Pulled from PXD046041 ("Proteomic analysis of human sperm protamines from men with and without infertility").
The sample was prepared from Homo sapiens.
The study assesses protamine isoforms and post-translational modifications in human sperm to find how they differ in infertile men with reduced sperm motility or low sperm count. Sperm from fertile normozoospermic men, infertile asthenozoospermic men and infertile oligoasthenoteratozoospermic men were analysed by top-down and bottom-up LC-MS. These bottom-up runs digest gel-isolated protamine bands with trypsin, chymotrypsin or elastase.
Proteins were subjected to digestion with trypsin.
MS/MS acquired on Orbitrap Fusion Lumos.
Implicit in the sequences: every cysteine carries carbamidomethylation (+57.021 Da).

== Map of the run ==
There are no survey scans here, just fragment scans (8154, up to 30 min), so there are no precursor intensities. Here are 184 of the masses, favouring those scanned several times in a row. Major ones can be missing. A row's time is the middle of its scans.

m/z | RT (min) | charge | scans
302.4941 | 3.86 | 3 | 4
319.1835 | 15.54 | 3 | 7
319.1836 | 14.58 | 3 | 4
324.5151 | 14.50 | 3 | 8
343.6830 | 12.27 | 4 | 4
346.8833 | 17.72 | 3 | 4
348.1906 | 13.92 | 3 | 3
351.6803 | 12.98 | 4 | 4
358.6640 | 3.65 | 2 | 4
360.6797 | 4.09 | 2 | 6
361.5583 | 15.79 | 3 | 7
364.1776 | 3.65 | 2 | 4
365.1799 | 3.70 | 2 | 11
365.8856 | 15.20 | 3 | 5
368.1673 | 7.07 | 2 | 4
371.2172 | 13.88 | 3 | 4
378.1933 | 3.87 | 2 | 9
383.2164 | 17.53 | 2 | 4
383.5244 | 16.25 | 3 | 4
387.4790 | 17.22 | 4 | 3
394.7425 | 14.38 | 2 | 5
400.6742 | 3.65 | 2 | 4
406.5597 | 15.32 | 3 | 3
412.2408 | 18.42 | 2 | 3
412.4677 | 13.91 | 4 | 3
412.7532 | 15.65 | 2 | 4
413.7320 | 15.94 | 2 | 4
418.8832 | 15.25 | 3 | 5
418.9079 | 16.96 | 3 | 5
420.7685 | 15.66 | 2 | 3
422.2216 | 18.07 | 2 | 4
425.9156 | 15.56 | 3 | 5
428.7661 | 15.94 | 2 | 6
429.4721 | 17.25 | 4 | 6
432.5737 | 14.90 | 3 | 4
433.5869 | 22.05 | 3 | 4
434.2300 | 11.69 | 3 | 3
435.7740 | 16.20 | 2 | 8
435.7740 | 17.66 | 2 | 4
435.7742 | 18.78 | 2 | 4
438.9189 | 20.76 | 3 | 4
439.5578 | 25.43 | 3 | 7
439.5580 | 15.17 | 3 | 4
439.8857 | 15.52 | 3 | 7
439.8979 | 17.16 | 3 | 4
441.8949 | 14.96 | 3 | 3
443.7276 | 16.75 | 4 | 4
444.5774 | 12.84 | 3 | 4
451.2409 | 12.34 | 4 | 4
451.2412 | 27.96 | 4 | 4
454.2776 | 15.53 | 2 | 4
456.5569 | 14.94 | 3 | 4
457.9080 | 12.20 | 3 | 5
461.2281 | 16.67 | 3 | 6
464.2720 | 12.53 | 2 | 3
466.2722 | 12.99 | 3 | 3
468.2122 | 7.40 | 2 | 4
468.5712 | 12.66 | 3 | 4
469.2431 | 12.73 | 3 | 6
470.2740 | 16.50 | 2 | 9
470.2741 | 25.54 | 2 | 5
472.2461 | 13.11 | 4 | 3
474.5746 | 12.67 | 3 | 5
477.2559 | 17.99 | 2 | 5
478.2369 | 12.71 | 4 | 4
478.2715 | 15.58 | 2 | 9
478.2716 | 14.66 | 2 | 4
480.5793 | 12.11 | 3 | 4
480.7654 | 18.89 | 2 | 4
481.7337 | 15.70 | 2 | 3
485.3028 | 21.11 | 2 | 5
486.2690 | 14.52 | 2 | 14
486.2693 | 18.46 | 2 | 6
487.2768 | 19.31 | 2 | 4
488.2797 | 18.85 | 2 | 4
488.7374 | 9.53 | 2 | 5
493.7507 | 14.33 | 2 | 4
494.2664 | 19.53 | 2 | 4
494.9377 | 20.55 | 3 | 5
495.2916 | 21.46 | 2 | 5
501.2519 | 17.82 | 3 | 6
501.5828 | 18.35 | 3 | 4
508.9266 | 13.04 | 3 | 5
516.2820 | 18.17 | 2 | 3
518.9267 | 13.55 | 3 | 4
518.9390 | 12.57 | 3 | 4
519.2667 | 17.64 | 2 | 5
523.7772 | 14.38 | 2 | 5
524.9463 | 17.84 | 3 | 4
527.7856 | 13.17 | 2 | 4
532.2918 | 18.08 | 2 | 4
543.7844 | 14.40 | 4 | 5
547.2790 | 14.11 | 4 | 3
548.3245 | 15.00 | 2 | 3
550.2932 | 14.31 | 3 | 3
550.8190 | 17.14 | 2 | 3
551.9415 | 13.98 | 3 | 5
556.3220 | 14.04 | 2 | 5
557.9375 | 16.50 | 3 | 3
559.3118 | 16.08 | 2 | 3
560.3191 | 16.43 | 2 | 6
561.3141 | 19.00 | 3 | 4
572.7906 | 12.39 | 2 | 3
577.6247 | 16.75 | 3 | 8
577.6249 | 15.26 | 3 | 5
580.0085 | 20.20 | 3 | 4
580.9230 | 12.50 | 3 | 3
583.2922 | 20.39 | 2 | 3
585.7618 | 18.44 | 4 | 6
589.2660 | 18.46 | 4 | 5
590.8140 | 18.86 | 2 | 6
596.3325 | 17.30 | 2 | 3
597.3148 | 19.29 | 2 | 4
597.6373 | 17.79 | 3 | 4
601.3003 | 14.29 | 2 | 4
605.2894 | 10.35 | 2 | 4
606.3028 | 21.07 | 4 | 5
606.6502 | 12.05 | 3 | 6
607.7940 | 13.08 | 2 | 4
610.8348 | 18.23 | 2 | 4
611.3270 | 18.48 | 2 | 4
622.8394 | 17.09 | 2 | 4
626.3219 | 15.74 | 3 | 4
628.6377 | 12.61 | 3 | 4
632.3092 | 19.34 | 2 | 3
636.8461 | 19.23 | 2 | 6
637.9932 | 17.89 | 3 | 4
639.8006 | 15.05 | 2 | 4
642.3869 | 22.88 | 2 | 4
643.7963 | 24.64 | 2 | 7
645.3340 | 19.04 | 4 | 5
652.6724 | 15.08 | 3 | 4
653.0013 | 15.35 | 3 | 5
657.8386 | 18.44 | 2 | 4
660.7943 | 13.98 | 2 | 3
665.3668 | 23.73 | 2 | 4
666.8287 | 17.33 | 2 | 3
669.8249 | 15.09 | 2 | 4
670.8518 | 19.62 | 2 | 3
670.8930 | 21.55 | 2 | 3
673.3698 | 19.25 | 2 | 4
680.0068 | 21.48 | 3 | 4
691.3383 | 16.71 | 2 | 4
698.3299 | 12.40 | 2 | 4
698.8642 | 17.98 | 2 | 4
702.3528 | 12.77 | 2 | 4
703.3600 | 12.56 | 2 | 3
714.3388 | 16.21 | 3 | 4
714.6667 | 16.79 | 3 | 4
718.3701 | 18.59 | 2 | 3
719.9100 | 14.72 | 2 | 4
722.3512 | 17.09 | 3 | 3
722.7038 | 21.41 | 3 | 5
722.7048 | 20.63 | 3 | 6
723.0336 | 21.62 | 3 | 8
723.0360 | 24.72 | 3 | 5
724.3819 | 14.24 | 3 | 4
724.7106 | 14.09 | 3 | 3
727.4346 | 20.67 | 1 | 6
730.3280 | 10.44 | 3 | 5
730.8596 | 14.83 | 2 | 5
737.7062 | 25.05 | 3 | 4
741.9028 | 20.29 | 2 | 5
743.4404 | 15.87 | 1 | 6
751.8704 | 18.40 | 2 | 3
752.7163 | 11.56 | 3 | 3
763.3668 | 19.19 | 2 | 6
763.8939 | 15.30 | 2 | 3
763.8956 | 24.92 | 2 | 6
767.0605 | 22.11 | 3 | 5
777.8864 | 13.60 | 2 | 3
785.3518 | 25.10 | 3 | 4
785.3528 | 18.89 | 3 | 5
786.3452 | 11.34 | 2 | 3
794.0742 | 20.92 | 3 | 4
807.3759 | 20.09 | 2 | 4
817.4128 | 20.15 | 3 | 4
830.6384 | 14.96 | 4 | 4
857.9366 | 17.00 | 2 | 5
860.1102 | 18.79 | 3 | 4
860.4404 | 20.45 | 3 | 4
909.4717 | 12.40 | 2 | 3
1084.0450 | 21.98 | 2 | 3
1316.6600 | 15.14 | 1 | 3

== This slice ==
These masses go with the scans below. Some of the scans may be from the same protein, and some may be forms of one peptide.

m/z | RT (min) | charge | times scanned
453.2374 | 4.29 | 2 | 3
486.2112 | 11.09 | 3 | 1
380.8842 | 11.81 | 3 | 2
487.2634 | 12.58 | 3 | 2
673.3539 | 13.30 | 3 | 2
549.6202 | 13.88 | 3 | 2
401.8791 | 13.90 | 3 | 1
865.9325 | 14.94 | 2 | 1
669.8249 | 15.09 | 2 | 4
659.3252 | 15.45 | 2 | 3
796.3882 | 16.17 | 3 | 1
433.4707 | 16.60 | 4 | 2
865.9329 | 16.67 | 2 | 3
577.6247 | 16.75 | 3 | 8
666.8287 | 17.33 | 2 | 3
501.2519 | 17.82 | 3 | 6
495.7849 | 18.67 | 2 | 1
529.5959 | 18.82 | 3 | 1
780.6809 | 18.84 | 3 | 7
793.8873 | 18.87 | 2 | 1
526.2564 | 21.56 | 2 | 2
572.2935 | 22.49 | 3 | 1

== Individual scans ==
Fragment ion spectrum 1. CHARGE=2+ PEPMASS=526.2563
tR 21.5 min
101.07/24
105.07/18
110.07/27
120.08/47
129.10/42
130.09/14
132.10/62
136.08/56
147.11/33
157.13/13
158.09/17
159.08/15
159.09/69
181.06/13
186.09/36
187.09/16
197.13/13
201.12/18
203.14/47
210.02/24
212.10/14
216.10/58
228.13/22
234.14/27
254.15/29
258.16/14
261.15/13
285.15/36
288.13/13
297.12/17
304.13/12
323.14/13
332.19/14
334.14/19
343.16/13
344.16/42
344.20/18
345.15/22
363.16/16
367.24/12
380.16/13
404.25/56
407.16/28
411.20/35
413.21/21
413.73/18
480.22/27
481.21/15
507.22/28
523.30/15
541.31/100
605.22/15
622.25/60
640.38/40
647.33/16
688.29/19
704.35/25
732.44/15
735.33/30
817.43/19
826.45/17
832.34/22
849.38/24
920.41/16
Shortlist: {"SQQYDLNAL": "99%"}
From: Semenogelin-1 (SEMG1, P04279) (or a close relative)
Interpreted peaks:
- imm(Q), 101.07
- y1, 132.10
- imm(Y), 136.08
- y2, 203.14
- b2, 216.10
- internal DLN, 343.16
- b3, 344.16
- internal QYD, 407.16
- b4, 507.22
- b5-NH3, 605.22
- b5, 622.25
- b6, 735.33
- b7-NH3, 832.34
- b7, 849.38
- b8, 920.41

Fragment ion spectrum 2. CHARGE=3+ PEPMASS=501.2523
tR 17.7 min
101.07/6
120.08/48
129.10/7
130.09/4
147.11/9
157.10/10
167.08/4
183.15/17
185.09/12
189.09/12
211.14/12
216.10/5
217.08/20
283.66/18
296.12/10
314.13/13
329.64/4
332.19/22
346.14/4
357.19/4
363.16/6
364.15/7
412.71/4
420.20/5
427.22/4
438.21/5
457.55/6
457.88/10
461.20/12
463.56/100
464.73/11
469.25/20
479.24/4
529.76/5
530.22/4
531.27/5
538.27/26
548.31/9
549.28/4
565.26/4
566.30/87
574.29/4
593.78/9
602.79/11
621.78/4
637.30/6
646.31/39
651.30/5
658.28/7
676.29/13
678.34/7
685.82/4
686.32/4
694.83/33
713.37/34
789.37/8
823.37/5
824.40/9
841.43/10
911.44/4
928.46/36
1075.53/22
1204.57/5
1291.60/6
Shortlist: {"LPSEFSQFPHGQK": "99%"}
From: Semenogelin-1 (SEMG1, P04279)
Interpreted peaks:
- imm(Q), 101.07
- imm(F), 120.08
- y1-H2O, 129.10
- y1-NH3, 130.09
- y1, 147.11
- internal PS-CO, 157.10
- internal PS-H2O, 167.08
- a2, 183.15
- internal PS, 185.09
- internal SE-CO, 189.09
- b2, 211.14
- internal SQ, 216.10
- internal SE, 217.08
- y5 2+, 283.66
- internal PSE-H2O, 296.12
- internal PSE, 314.13
- y3, 332.19
- internal SEF-H2O, 346.14
- y6 2+, 357.19
- internal FSQ, 363.16
- internal SEF, 364.15
- y7-NH3 2+, 412.71
- internal PHGQ, 420.20
- b4, 427.22
- internal PSEF, 461.20
- y12 3+, 463.56
- y8 2+, 464.73
- y4, 469.25
- y9-NH3 2+, 529.76
- y9 2+, 538.27
- y5-NH3, 549.28
- y5, 566.30
- b5, 574.29
- y10-H2O 2+, 593.78
- y10 2+, 602.79
- y11-H2O 2+, 637.30
- y11 2+, 646.31
- internal PSEFSQ, 676.29
- y12-H2O 2+, 685.82
- y12-NH3 2+, 686.32
- y12 2+, 694.83
- y6, 713.37
- b7, 789.37
- y7-NH3, 824.40
- y7, 841.43
- y8-NH3, 911.44
- y8, 928.46
- y9, 1075.53
- y10, 1204.57
- y11, 1291.60

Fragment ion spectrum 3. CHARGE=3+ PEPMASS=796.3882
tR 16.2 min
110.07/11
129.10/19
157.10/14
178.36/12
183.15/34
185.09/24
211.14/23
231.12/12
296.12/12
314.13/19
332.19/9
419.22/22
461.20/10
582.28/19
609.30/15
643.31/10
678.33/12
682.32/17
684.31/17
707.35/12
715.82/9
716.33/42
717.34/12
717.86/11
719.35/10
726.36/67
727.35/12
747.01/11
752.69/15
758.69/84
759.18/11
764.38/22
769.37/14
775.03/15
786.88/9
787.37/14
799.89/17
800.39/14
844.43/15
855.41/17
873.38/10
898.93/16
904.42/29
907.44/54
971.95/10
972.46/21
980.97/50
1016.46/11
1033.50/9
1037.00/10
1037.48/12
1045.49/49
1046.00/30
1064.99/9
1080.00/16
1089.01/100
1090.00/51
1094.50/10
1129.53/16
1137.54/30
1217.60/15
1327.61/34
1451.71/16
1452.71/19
Relative to scan 2, this peptide measures about 885.41 Da heavier. Recurring here: scan 2's b2 and y3. Shifted by that mass, divided by the ion's charge: that scan's y5 to 1451.71 (y13 here), y5 2+ to 726.36 (y13 2+ here), y6 2+ to 799.89 (y14 2+ here), y8 2+ to 907.44 (y16 2+ here), y9 2+ to 980.97 (y17 2+ here).
Shortlist: {"LPSEFSQFPHGQKGQHYSGQK": "99%"}
From: Semenogelin-1 (SEMG1, P04279)
Interpreted peaks:
- imm(H), 110.07
- y1-H2O, 129.10
- internal PS-CO, 157.10
- a2, 183.15
- internal PS, 185.09
- b2, 211.14
- internal PSE-H2O, 296.12
- internal PSE, 314.13
- y3, 332.19
- y4, 419.22
- y5, 582.28
- y11 2+, 609.30
- b6-H2O, 643.31
- y13-H2O 2+, 717.34
- y6, 719.35
- y13 2+, 726.36
- y20 3+, 758.69
- y14 2+, 799.89
- y15-NH3 2+, 855.41
- y16-NH3 2+, 898.93
- y8, 904.42
- y16 2+, 907.44
- y17-H2O 2+, 971.95
- y17-NH3 2+, 972.46
- y17 2+, 980.97
- b9-NH3, 1016.46
- b9, 1033.50
- y18 2+, 1045.49
- y19-H2O 2+, 1080.00
- y19 2+, 1089.01
- y20 2+, 1137.54
- y11, 1217.60
- y13, 1451.71
- y13 isotope, 1452.71

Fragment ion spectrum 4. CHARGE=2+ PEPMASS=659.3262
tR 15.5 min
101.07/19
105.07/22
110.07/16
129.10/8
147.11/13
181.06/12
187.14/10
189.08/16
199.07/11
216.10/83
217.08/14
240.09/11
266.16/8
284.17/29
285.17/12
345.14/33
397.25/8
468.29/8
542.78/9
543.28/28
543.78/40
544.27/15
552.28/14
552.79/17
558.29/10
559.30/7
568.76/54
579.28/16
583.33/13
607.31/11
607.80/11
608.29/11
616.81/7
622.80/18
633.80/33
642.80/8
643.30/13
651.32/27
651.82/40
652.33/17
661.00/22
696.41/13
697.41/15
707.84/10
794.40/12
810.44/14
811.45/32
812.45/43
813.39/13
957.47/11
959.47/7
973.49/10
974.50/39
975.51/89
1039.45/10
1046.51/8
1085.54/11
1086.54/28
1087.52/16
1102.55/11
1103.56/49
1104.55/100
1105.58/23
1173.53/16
Shortlist: {"SQQYDLN[Deamidated]ALHK": "50%", "SQQ[Deamidated]YDLNALHK": "45%"}
From: Semenogelin-1 (SEMG1, P04279) (or a close relative)
Interpreted peaks (first sequence):
- imm(Q), 101.07
- imm(H), 110.07
- y1-H2O, 129.10
- y1, 147.11
- b2-NH3, 199.07
- b2, 216.10
- y2-H2O, 266.16
- y2, 284.17
- y3, 397.25
- y4, 468.29
- y9-H2O 2+, 542.78
- y5, 583.33
- y6, 696.41
- y7-NH3, 794.40
- y8-NH3, 957.47
- y8, 974.50
- y9-NH3, 1085.54
- y9, 1102.55

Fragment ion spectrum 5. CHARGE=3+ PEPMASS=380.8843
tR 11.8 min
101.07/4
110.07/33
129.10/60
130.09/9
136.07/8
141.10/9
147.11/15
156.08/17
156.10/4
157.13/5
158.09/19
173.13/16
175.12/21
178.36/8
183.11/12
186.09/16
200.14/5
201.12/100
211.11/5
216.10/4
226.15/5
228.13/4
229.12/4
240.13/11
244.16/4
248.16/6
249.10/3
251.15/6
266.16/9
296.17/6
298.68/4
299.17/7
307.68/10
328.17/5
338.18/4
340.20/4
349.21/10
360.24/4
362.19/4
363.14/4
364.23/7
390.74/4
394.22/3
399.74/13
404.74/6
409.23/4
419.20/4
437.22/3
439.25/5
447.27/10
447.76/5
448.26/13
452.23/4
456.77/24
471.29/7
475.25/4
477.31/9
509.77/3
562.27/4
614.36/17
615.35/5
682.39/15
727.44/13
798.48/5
Shortlist: {"DLNALHKTTK": "99%"}
From: Semenogelin-1 (SEMG1, P04279)
Interpreted peaks:
- imm(H), 110.07
- y1-H2O, 129.10
- y1-NH3, 130.09
- y1, 147.11
- internal NA-CO, 158.09
- internal NA, 186.09
- internal LN-CO, 200.14
- a2, 201.12
- b2-H2O, 211.11
- internal LN, 228.13
- b2, 229.12
- y2, 248.16
- internal LH, 251.15
- internal HK, 266.16
- y5-H2O 2+, 298.68
- y5-NH3 2+, 299.17
- y5 2+, 307.68
- y3, 349.21
- y6 2+, 364.23
- y7-H2O 2+, 390.74
- y7 2+, 399.74
- y8-H2O 2+, 447.76
- y8-NH3 2+, 448.26
- y8 2+, 456.77
- y4, 477.31
- y5, 614.36
- y6, 727.44
- y7, 798.48

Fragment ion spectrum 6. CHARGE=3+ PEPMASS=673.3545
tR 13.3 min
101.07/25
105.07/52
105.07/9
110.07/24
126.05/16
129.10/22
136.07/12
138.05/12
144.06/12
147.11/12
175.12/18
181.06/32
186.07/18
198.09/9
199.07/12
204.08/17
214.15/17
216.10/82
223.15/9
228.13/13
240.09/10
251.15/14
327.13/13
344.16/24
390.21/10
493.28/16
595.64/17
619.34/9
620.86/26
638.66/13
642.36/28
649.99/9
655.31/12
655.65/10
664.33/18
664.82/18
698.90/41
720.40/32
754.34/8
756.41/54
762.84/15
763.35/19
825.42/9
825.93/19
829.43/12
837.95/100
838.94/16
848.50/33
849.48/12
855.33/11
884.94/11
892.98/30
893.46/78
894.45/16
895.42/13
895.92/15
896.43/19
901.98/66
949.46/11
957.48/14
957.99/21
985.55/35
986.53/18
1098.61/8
Shortlist: {"SQQYDLNALHKTTKSQR": "99%"}
From: Semenogelin-1 (SEMG1, P04279)
Interpreted peaks:
- imm(Q), 101.07
- imm(H), 110.07
- imm(Y), 136.07
- y1, 175.12
- b2-H2O, 198.09
- b2-NH3, 199.07
- b2, 216.10
- y4-NH3 2+, 251.15
- b3-NH3, 327.13
- b3, 344.16
- y3, 390.21
- y8 2+, 493.28
- y5, 619.34
- y11 2+, 642.36
- y12 2+, 698.90
- y6, 720.40
- y13 2+, 756.41
- y14-NH3 2+, 829.43
- y14 2+, 837.95
- y7, 848.50
- y15-H2O 2+, 892.98
- y15-NH3 2+, 893.46
- y15 2+, 901.98
- y8, 985.55

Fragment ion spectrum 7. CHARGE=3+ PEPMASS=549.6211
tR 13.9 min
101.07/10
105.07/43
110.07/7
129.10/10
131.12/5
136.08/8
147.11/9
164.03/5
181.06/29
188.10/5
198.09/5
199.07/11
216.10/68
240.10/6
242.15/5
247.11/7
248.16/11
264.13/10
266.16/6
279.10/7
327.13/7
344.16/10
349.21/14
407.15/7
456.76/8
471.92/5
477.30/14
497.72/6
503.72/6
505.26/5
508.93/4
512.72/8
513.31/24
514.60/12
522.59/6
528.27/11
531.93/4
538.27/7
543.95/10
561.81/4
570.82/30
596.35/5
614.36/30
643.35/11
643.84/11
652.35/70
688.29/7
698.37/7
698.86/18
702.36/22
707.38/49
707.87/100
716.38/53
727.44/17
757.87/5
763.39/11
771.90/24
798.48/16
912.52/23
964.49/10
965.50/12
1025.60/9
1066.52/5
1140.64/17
Relative to scan 6, this peptide measures about 371.20 Da lighter. Recurring here: that scan's b2 and b3. Shifted by that mass, divided by the ion's charge: that scan's y6 to 349.21 (y3 here), y7 to 477.30 (y4 here), y8 to 614.36 (y5 here), y11 2+ to 456.76 (y8 2+ here), y12 2+ to 513.31 (y9 2+ here).
Shortlist: {"SQQYDLNALHKTTK": "99%"}
From: Semenogelin-1 (SEMG1, P04279)
Interpreted peaks:
- imm(Q), 101.07
- imm(H), 110.07
- y1-H2O, 129.10
- imm(Y), 136.08
- y1, 147.11
- a2, 188.10
- b2-H2O, 198.09
- b2-NH3, 199.07
- b2, 216.10
- y2, 248.16
- internal HK, 266.16
- internal YD, 279.10
- b3-NH3, 327.13
- b3, 344.16
- y3, 349.21
- internal QYD, 407.15
- y8 2+, 456.76
- y4, 477.30
- y9 2+, 513.31
- precursor-NH3 3+, 543.95
- y10-H2O 2+, 561.81
- y10 2+, 570.82
- y5-H2O, 596.35
- y5, 614.36
- y11-H2O 2+, 643.35
- y11-NH3 2+, 643.84
- y11 2+, 652.35
- y12-H2O 2+, 707.38
- y12-NH3 2+, 707.87
- y12 2+, 716.38
- y6, 727.44
- y13-NH3 2+, 771.90
- y7, 798.48
- y8, 912.52
- y9, 1025.60
- y10, 1140.64

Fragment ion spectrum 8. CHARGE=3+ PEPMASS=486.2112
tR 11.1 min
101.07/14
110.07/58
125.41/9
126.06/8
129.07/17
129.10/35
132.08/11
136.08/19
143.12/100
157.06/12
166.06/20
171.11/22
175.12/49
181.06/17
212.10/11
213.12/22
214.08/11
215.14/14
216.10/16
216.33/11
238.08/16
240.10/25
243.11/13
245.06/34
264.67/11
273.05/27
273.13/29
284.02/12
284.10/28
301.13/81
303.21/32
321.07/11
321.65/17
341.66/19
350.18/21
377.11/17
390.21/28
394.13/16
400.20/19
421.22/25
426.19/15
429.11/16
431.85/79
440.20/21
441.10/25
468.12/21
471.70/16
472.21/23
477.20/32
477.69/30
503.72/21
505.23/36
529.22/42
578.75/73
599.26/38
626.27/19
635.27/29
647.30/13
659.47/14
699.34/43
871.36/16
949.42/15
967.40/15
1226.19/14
Shortlist: {"YHVDANDHDQSR": "99%"}
From: Semenogelin-1 (SEMG1, P04279)
Interpreted peaks:
- imm(Q), 101.07
- imm(H), 110.07
- imm(Y), 136.08
- y1, 175.12
- a2, 273.13
- b2, 301.13
- y5 2+, 321.65
- y3, 390.21
- b3, 400.20
- y11 3+, 431.85
- y8 2+, 471.70
- y4, 505.23
- y9 2+, 529.22
- y10 2+, 578.75
- y7, 871.36

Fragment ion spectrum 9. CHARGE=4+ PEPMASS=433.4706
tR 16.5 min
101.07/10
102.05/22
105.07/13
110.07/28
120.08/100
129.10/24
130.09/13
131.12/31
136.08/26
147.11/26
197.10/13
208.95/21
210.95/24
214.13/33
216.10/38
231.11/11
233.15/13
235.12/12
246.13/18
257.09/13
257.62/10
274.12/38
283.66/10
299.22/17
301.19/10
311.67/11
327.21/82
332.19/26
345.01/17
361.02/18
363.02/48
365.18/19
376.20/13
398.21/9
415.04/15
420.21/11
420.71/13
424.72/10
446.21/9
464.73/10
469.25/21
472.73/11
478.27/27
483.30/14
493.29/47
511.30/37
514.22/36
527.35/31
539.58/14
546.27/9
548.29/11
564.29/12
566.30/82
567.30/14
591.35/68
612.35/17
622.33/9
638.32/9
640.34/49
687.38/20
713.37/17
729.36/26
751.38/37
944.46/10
Shortlist: not identified

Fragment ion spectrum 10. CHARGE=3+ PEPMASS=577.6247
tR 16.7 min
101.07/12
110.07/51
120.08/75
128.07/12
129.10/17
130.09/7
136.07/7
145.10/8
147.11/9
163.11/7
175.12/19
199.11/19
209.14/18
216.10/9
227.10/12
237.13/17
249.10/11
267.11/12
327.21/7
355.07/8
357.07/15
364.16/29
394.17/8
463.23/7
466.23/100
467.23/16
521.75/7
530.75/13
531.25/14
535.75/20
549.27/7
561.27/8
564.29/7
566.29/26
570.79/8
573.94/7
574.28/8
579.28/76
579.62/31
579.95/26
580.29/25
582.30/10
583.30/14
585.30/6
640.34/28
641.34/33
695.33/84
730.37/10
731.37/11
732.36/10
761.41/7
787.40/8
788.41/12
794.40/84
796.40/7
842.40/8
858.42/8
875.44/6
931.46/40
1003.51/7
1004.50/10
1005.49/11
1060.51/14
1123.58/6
Shortlist: {"GRLPSEFSQFPH[Oxidation]GQK": "30%", "GRLPSEFSQFP[Oxidation]HGQK": "5%"}
From: Semenogelin-1 (SEMG1, P04279), if the peptide is right
Interpreted peaks (first sequence):
- imm(Q), 101.07
- imm(H), 110.07
- imm(F), 120.08
- y1-H2O, 129.10
- y1-NH3, 130.09
- y1, 147.11
- b3, 327.21
- b10-H2O 2+, 566.29
- y5, 582.30
- b6, 640.34
- b7, 787.40

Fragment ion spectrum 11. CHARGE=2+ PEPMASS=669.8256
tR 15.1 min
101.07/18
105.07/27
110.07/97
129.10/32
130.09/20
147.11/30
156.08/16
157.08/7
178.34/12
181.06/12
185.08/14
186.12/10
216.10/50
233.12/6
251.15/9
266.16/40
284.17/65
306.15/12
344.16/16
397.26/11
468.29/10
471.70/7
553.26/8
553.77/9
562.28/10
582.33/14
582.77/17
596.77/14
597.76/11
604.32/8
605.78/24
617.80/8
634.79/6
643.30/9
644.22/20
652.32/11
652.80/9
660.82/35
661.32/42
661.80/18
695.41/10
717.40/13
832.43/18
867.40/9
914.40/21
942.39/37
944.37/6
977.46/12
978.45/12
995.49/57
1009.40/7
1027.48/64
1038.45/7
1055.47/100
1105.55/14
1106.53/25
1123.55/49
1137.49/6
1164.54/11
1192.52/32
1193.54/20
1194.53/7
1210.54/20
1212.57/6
Relative to scan 7, the neutral mass is about 308.20 Da lighter. Recurring here: scan 7's b2, b3 and y1. Moved by the same mass, divided by the ion's charge: that scan's y10 to 832.43 (y7 here), y12 2+ to 562.28 (y9 2+ here).
Shortlist: {"SQQYDLNALHK, carrying a sodium ion in place of a proton (+21.982 Da) at an undetermined site": "90%"}
From: Semenogelin-1 (SEMG1, P04279) (or a close relative)
Interpreted peaks:
- imm(Q), 101.07
- imm(H), 110.07
- y1-H2O, 129.10
- y1-NH3, 130.09
- y1, 147.11
- b2, 216.10
- internal LH, 251.15
- y2-H2O, 266.16
- y2, 284.17
- b3, 344.16
- y3, 397.26
- y4, 468.29
- y9-NH3 2+, 553.77
- y9 2+, 562.28
- y5, 582.33
- b10 2+, 596.77
- y10-NH3 2+, 617.80
- b5, 644.22
- precursor-H2O 2+, 660.82
- precursor-NH3 2+, 661.32
- y6, 695.41
- y7, 832.43
- a8, 914.40
- b8, 942.39
- y8, 995.49
- a9, 1027.48
- b9-NH3, 1038.45
- b9, 1055.47
- y9-H2O, 1105.55
- y9-NH3, 1106.53
- y9, 1123.55
- a10, 1164.54
- b10, 1192.52

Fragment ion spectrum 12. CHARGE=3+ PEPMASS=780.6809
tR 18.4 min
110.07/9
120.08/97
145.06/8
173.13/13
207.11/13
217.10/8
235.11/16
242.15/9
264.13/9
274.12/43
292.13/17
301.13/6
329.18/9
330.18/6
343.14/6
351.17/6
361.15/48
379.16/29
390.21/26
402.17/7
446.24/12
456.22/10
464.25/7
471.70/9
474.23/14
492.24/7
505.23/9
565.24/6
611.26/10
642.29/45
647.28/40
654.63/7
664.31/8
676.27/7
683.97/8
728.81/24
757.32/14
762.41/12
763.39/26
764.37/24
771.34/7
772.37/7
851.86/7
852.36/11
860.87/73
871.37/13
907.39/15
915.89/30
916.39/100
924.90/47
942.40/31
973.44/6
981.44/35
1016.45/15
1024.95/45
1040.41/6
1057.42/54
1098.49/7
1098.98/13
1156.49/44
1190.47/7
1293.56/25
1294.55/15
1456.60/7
Relative to scan 8, the neutral mass is about 883.41 Da heavier. Shared peaks include that scan's y3, y4, y7 and y8 2+.
Shortlist: {"GSFSIQYTYHVDANDHDQSR": "99%"}
From: Semenogelin-1 (SEMG1, P04279)
Interpreted peaks:
- imm(H), 110.07
- imm(F), 120.08
- b2, 145.06
- internal SF-CO, 207.11
- internal SF-H2O, 217.10
- internal SF, 235.11
- internal IQ, 242.15
- a3, 264.13
- b3-H2O, 274.12
- b3, 292.13
- internal YH, 301.13
- internal SIQ, 329.18
- a4, 351.17
- b4-H2O, 361.15
- b4, 379.16
- y3, 390.21
- internal TYH, 402.17
- a5, 464.25
- y8 2+, 471.70
- b5-H2O, 474.23
- b5, 492.24
- y4, 505.23
- internal YTYH, 565.24
- y5, 642.29
- y11 2+, 647.28
- y12 2+, 728.81
- y6, 757.32
- y14-H2O 2+, 851.86
- y14-NH3 2+, 852.36
- y14 2+, 860.87
- y7, 871.37
- y15-H2O 2+, 915.89
- y15-NH3 2+, 916.39
- y15 2+, 924.90
- y8, 942.40
- y16 2+, 981.44
- y17-NH3 2+, 1016.45
- y17 2+, 1024.95
- y9-NH3, 1040.41
- y9, 1057.42
- y18 2+, 1098.49
- y18 2+ isotope, 1098.98
- y10, 1156.49
- y11, 1293.56
- y12, 1456.60

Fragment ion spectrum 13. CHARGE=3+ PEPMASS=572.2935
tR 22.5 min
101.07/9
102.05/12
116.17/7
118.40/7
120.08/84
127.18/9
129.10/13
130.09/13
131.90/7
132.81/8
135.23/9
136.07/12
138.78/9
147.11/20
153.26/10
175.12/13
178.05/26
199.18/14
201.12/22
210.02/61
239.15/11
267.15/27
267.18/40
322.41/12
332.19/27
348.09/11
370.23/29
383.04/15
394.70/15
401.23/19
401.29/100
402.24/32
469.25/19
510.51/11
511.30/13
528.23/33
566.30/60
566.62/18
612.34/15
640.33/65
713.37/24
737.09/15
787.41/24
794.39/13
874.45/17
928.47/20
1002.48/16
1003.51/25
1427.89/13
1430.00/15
Relative to scan 2, this peptide measures about 213.12 Da heavier. Shared peaks include scan 2's y1, y3, y4, y5, y6 and y8. Moved by the same mass: that scan's b4 to 640.33 (b6 here), b5 to 787.41 (b7 here), b7 to 1002.48 (b9 here).
Shortlist: {"GRLPSEFSQFPHGQK": "99%"}
From: Semenogelin-1 (SEMG1, P04279)
Interpreted peaks:
- imm(Q), 101.07
- imm(E), 102.05
- imm(F), 120.08
- y1-H2O, 129.10
- y1-NH3, 130.09
- y1, 147.11
- y3, 332.19
- y4, 469.25
- b5, 511.30
- y5, 566.30
- precursor-NH3 3+, 566.62
- a6, 612.34
- b6, 640.33
- y6, 713.37
- b7, 787.41
- b8, 874.45
- y8, 928.47
- b9, 1002.48

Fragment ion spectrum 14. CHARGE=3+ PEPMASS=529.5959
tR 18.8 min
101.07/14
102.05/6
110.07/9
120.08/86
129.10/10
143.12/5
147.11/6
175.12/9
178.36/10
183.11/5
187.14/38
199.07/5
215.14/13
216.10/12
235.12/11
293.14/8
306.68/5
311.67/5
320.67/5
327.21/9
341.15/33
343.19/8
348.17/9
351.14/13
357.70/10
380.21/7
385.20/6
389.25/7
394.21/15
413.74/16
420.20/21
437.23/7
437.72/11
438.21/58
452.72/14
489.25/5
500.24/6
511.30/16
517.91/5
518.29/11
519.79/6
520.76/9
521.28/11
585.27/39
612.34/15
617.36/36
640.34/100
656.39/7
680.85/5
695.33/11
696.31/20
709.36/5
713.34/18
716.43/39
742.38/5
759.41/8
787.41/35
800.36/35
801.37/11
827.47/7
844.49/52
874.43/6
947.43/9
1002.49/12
Against scan 13, this peptide measures about 128.09 Da lighter. Recurring here: scan 13's b5, b6, b7, b8 and b9. Shifted by that mass: scan 13's y4 to 341.15 (y3 here), y5 to 438.21 (y4 here), y6 to 585.27 (y5 here).
Shortlist: {"GRLPSEFSQFPHGQ": "99%"}
From: Semenogelin-1 (SEMG1, P04279)
Interpreted peaks:
- imm(Q), 101.07
- imm(E), 102.05
- imm(H), 110.07
- imm(F), 120.08
- internal SQ, 216.10
- internal PH, 235.12
- y5 2+, 293.14
- b6-H2O 2+, 311.67
- b6 2+, 320.67
- b3, 327.21
- y3, 341.15
- b7-H2O 2+, 385.20
- b7 2+, 394.21
- y4-H2O, 420.20
- b8 2+, 437.72
- y4, 438.21
- b5, 511.30
- y5, 585.27
- a6, 612.34
- b6, 640.34
- y6-NH3, 696.31
- y6, 713.34
- a7, 759.41
- b7, 787.41
- y7, 800.36
- b8, 874.43
- y8, 947.43
- b9, 1002.49

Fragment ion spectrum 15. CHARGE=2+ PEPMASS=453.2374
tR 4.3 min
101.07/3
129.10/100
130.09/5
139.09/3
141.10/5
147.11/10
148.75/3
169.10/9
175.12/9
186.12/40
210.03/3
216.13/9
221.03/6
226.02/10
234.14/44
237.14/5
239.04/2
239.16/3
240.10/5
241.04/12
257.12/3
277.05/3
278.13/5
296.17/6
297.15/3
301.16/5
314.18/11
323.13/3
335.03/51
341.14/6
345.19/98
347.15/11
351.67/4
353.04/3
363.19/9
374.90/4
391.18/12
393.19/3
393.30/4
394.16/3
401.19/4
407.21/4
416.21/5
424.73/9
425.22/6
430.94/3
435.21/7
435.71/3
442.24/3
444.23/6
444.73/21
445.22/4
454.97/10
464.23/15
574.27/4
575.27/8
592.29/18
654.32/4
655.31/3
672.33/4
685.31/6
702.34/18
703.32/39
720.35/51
Shortlist: {"GKQQTESK": "99%"}
From: Semenogelin-1 (SEMG1, P04279)
Interpreted peaks:
- imm(Q), 101.07
- y1-H2O, 129.10
- y1-NH3, 130.09
- y1, 147.11
- b2-NH3, 169.10
- b2, 186.12
- y2-H2O, 216.13
- y2, 234.14
- internal QQ, 257.12
- b3-H2O, 296.17
- b3-NH3, 297.15
- b3, 314.18
- y6-H2O 2+, 351.67
- y3, 363.19
- y7-NH3 2+, 416.21
- y7 2+, 424.73
- b4, 442.24
- precursor-H2O 2+, 444.23
- precursor-NH3 2+, 444.73
- y4, 464.23
- y5-NH3, 575.27
- y5, 592.29
- b6-H2O, 654.32
- b6-NH3, 655.31
- b6, 672.33
- y6-H2O, 702.34
- y6-NH3, 703.32
- y6, 720.35

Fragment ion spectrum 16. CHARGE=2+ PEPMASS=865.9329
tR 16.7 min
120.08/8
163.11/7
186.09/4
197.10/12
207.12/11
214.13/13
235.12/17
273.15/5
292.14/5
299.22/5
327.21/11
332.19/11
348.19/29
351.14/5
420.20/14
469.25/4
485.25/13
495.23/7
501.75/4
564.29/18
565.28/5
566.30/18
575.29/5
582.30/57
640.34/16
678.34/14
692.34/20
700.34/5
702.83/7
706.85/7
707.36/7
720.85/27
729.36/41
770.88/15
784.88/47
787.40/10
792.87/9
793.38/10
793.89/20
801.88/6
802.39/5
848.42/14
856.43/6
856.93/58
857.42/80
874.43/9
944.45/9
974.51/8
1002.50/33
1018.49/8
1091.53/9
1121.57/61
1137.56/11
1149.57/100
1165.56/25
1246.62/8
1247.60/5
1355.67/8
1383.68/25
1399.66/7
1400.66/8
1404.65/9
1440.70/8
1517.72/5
Shortlist: unknown

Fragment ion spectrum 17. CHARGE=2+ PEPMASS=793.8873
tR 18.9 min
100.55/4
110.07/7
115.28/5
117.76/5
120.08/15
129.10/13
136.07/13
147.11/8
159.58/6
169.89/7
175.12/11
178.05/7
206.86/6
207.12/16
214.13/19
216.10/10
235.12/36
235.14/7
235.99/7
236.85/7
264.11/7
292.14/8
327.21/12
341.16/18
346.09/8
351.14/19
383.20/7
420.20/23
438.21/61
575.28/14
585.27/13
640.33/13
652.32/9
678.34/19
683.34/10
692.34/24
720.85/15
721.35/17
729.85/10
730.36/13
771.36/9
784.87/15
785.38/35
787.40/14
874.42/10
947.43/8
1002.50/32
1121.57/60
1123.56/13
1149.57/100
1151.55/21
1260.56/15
The same neutral mass as scan 14, in a different charge state and at about the same time. Recurring here: that scan's b6, b7, b8, b9, y3, y4, y5 and y8.
Shortlist: {"GRLPSEFSQFPHGQ": "99%"}
From: Semenogelin-1 (SEMG1, P04279)
Interpreted peaks:
- imm(H), 110.07
- imm(F), 120.08
- internal PH-CO, 207.12
- b2, 214.13
- internal SQ, 216.10
- internal PH, 235.12
- internal PHG, 292.14
- b3, 327.21
- y3, 341.16
- y4-H2O, 420.20
- y4, 438.21
- b10 2+, 575.28
- y5, 585.27
- b6, 640.33
- b12-H2O 2+, 683.34
- b12 2+, 692.34
- b13 2+, 720.85
- b13 2+ isotope, 721.35
- precursor-H2O 2+, 784.87
- precursor-NH3 2+, 785.38
- b7, 787.40
- b8, 874.42
- y8, 947.43
- b9, 1002.50
- a10, 1121.57
- b10, 1149.57
- y11, 1260.56

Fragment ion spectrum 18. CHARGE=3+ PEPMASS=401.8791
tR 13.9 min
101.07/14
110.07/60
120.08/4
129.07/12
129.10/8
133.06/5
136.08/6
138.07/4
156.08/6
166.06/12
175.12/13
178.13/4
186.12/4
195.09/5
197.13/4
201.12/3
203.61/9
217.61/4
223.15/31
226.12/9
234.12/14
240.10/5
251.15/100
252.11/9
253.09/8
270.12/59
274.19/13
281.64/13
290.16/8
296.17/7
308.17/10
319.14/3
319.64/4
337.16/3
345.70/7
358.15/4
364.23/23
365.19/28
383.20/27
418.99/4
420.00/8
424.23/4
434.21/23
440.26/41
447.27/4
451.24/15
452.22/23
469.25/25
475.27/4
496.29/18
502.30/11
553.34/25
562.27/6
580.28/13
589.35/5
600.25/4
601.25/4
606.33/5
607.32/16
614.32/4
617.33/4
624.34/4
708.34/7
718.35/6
Shortlist: {"HLGGSQQLLHN": "99%"}
From: Semenogelin-1 (SEMG1, P04279)
Interpreted peaks:
- imm(Q), 101.07
- imm(H), 110.07
- y1, 133.06
- b5-H2O 2+, 217.61
- a2, 223.15
- b2, 251.15
- y2-H2O, 252.11
- y2-NH3, 253.09
- y2, 270.12
- b6-H2O 2+, 281.64
- b3-H2O, 290.16
- b3, 308.17
- internal LLH, 364.23
- b4, 365.19
- y3, 383.20
- a5, 424.23
- b5-H2O, 434.21
- b5, 452.22
- y4, 496.29
- b6-H2O, 562.27
- b6, 580.28
- y5-NH3, 607.32
- y5, 624.34
- b7, 708.34

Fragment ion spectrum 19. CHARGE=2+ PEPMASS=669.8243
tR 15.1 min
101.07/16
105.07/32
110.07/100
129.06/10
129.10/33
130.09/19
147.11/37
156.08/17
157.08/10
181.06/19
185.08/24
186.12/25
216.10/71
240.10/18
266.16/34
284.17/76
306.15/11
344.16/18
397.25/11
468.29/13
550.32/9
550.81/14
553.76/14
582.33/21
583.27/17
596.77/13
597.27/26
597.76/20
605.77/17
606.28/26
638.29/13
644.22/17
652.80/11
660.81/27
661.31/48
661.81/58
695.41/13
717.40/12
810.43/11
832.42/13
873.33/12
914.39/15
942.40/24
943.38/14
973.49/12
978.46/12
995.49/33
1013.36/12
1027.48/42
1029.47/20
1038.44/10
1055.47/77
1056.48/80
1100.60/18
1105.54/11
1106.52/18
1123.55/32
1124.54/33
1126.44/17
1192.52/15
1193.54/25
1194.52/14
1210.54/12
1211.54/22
The same precursor as scan 11 and at about the same time. Shared peaks include that scan's y2, y3, y4, y5, y6, y7, y8 and y9.
Shortlist: {"SQQYDLNALHK with a sodium ion in place of a proton (+21.982 Da); the site is not settled": "90%"}
From: Semenogelin-1 (SEMG1, P04279) (or a close relative)
Interpreted peaks:
- imm(Q), 101.07
- imm(H), 110.07
- y1-H2O, 129.10
- y1-NH3, 130.09
- y1, 147.11
- b2, 216.10
- y2-H2O, 266.16
- y2, 284.17
- b3, 344.16
- y3, 397.25
- y4, 468.29
- y9-NH3 2+, 553.76
- y5, 582.33
- b10 2+, 596.77
- b5, 644.22
- precursor-H2O 2+, 660.81
- precursor-NH3 2+, 661.31
- precursor-NH3 2+ isotope, 661.81
- y6, 695.41
- y7, 832.42
- a8, 914.39
- b8, 942.40
- y8-NH3, 978.46
- y8, 995.49
- a9, 1027.48
- b9-NH3, 1038.44
- b9, 1055.47
- b9 isotope, 1056.48
- y9-H2O, 1105.54
- y9-NH3, 1106.52
- y9, 1123.55
- y9 isotope, 1124.54
- b10, 1192.52

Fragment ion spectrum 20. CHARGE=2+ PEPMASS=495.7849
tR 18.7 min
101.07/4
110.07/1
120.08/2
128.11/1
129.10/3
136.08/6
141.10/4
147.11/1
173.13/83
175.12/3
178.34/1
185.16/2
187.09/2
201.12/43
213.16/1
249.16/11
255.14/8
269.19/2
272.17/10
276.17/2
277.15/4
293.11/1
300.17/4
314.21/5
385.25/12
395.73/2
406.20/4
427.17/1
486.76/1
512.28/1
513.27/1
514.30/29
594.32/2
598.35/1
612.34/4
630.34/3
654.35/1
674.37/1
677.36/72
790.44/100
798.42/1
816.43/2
Shortlist: {"TVIYEIPR": "99%"}
From: Platelet-derived growth factor subunit A (PDGFA, P04085)
Interpreted peaks:
- imm(Y), 136.08
- a2, 173.13
- y1, 175.12
- internal VI-CO, 185.16
- b2, 201.12
- internal VI, 213.16
- internal IY-CO, 249.16
- y2-NH3, 255.14
- y2, 272.17
- internal IY, 277.15
- internal YE, 293.11
- b3, 314.21
- y3, 385.25
- y6 2+, 395.73
- internal IYE, 406.20
- y4, 514.30
- y5, 677.36
- y6, 790.44

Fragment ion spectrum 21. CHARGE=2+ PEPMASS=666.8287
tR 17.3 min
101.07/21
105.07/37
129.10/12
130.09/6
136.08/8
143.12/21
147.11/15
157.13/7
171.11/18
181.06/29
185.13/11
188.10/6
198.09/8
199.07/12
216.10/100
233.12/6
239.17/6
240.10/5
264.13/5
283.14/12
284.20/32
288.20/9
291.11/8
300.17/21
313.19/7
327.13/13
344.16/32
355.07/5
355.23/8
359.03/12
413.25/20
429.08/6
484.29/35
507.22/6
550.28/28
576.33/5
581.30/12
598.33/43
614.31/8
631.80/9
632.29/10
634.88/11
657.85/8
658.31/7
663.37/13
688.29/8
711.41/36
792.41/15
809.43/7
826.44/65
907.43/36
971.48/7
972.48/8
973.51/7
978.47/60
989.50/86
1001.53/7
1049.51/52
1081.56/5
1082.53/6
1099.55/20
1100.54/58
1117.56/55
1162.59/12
Against scan 19, the neutral mass is about 5.99 Da lighter. Recurring here: that scan's b2, b3 and y1. Moved by the same mass: that scan's y7 to 826.44, y8 to 989.50, y9 to 1117.56.
Shortlist: {"SQQYDLNALH[Oxidation]K": "75%"}
From: Semenogelin-1 (SEMG1, P04279) (or a close relative), if the peptide is right
Interpreted peaks:
- imm(Q), 101.07
- y1-H2O, 129.10
- y1-NH3, 130.09
- imm(Y), 136.08
- y1, 147.11
- internal AL-CO, 157.13
- internal AL, 185.13
- a2, 188.10
- b2-H2O, 198.09
- b2-NH3, 199.07
- b2, 216.10
- y2-NH3, 283.14
- y2, 300.17
- b3-NH3, 327.13
- b3, 344.16
- y3, 413.25
- y4, 484.29
- b4, 507.22
- y9-H2O 2+, 550.28
- y5-NH3, 581.30
- y5, 598.33
- y10-H2O 2+, 614.31
- precursor-NH3 2+, 658.31
- y6, 711.41
- y7, 826.44
- y8-H2O, 971.48
- y8-NH3, 972.48
- y8, 989.50
- y9-H2O, 1099.55
- y9-NH3, 1100.54
- y9, 1117.56

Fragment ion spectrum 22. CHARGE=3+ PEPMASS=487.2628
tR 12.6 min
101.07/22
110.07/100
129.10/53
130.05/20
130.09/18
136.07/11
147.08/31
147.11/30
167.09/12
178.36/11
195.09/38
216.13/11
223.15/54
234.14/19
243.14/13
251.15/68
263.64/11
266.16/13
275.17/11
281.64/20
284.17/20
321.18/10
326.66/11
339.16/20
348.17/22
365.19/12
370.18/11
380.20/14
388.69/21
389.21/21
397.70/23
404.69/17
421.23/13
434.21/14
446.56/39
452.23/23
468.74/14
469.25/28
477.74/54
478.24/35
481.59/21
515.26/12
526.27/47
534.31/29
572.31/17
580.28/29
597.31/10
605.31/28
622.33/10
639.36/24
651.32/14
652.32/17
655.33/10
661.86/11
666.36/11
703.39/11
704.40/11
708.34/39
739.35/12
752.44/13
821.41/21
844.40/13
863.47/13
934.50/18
Relative to scan 18, this peptide measures about 256.15 Da heavier. The peaks in common include scan 18's b2, b4, b5, b6 and b7. Shifted by that mass: that scan's y2 to 526.27 (y4 here), y3 to 639.36 (y5 here), y4 to 752.44 (y6 here).
Shortlist: {"HLGGSQQLLHNKQ": "99%"}
From: Semenogelin-1 (SEMG1, P04279)
Interpreted peaks:
- imm(Q), 101.07
- imm(H), 110.07
- y1-NH3, 130.05
- y1, 147.08
- a2, 223.15
- internal NK, 243.14
- b2, 251.15
- y4 2+, 263.64
- y2, 275.17
- b6-H2O 2+, 281.64
- b4, 365.19
- internal HNK, 380.20
- b5-H2O, 434.21
- b5, 452.23
- precursor-NH3 3+, 481.59
- y4, 526.27
- b6, 580.28
- y11 2+, 605.31
- y5-NH3, 622.33
- y5, 639.36
- y12 2+, 661.86
- b7, 708.34
- y6, 752.44
- b8, 821.41
- y7-NH3, 863.47
- b9, 934.50

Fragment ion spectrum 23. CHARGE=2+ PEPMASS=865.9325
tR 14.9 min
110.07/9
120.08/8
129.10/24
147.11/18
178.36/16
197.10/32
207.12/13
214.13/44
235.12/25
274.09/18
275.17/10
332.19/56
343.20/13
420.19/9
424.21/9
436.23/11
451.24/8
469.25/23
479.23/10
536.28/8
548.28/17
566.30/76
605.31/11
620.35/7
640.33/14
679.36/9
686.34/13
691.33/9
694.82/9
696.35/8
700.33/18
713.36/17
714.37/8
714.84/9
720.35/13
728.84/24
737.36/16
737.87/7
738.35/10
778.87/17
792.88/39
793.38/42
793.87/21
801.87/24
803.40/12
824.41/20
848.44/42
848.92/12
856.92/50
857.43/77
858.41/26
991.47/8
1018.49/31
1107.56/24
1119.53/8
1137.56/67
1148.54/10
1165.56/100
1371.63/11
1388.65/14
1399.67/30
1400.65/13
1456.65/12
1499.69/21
Shortlist: no confident match

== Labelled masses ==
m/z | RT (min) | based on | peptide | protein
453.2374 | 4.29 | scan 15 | GKQQTESK | SEMG1
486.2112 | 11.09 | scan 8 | YHVDANDHDQSR | SEMG1
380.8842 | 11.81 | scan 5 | DLNALHKTTK | SEMG1
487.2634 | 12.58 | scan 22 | HLGGSQQLLHNKQ | SEMG1
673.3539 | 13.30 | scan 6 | SQQYDLNALHKTTKSQR | SEMG1
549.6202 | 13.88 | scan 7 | SQQYDLNALHKTTK | SEMG1
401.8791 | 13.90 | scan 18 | HLGGSQQLLHN | SEMG1
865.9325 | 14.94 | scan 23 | no label | -
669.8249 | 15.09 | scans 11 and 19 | SQQYDLNALHK plus a sodium ion in place of a proton (+21.982 Da), site not determined | SEMG1 (or a close relative)
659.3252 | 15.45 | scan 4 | SQQYDLN[Deamidated]ALHK (site uncertain) | SEMG1 (or a close relative)
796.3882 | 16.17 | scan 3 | LPSEFSQFPHGQKGQHYSGQK | SEMG1
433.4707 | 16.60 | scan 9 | no label | -
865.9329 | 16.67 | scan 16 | no label | -
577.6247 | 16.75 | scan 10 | GRLPSEFSQFPH[Oxidation]GQK (only a guess) | SEMG1, if the peptide is right
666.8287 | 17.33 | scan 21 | SQQYDLNALH[Oxidation]K (uncertain) | SEMG1 (or a close relative), if the peptide is right
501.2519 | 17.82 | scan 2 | LPSEFSQFPHGQK | SEMG1
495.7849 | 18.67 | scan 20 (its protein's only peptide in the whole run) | TVIYEIPR | PDGFA (rests on one peptide)
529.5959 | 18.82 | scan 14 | GRLPSEFSQFPHGQ | SEMG1
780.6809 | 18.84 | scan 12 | GSFSIQYTYHVDANDHDQSR | SEMG1
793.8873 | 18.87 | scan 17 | GRLPSEFSQFPHGQ | SEMG1
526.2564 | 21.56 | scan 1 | SQQYDLNAL | SEMG1 (or a close relative)
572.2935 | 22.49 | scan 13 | GRLPSEFSQFPHGQK | SEMG1

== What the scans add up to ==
- Scans 1, 2, 3, 4, 5, 6, 7, 8, 11, 12, 13, 14, 15, 17, 18, 19 and 22: 14 peptides of Semenogelin-1 (SEMG1, P04279). These scans cover residues 30-80 and 82-111 of its 462 residues. 2 of the peptides could also come from a close relative. Scans 10 and 21 may belong here too.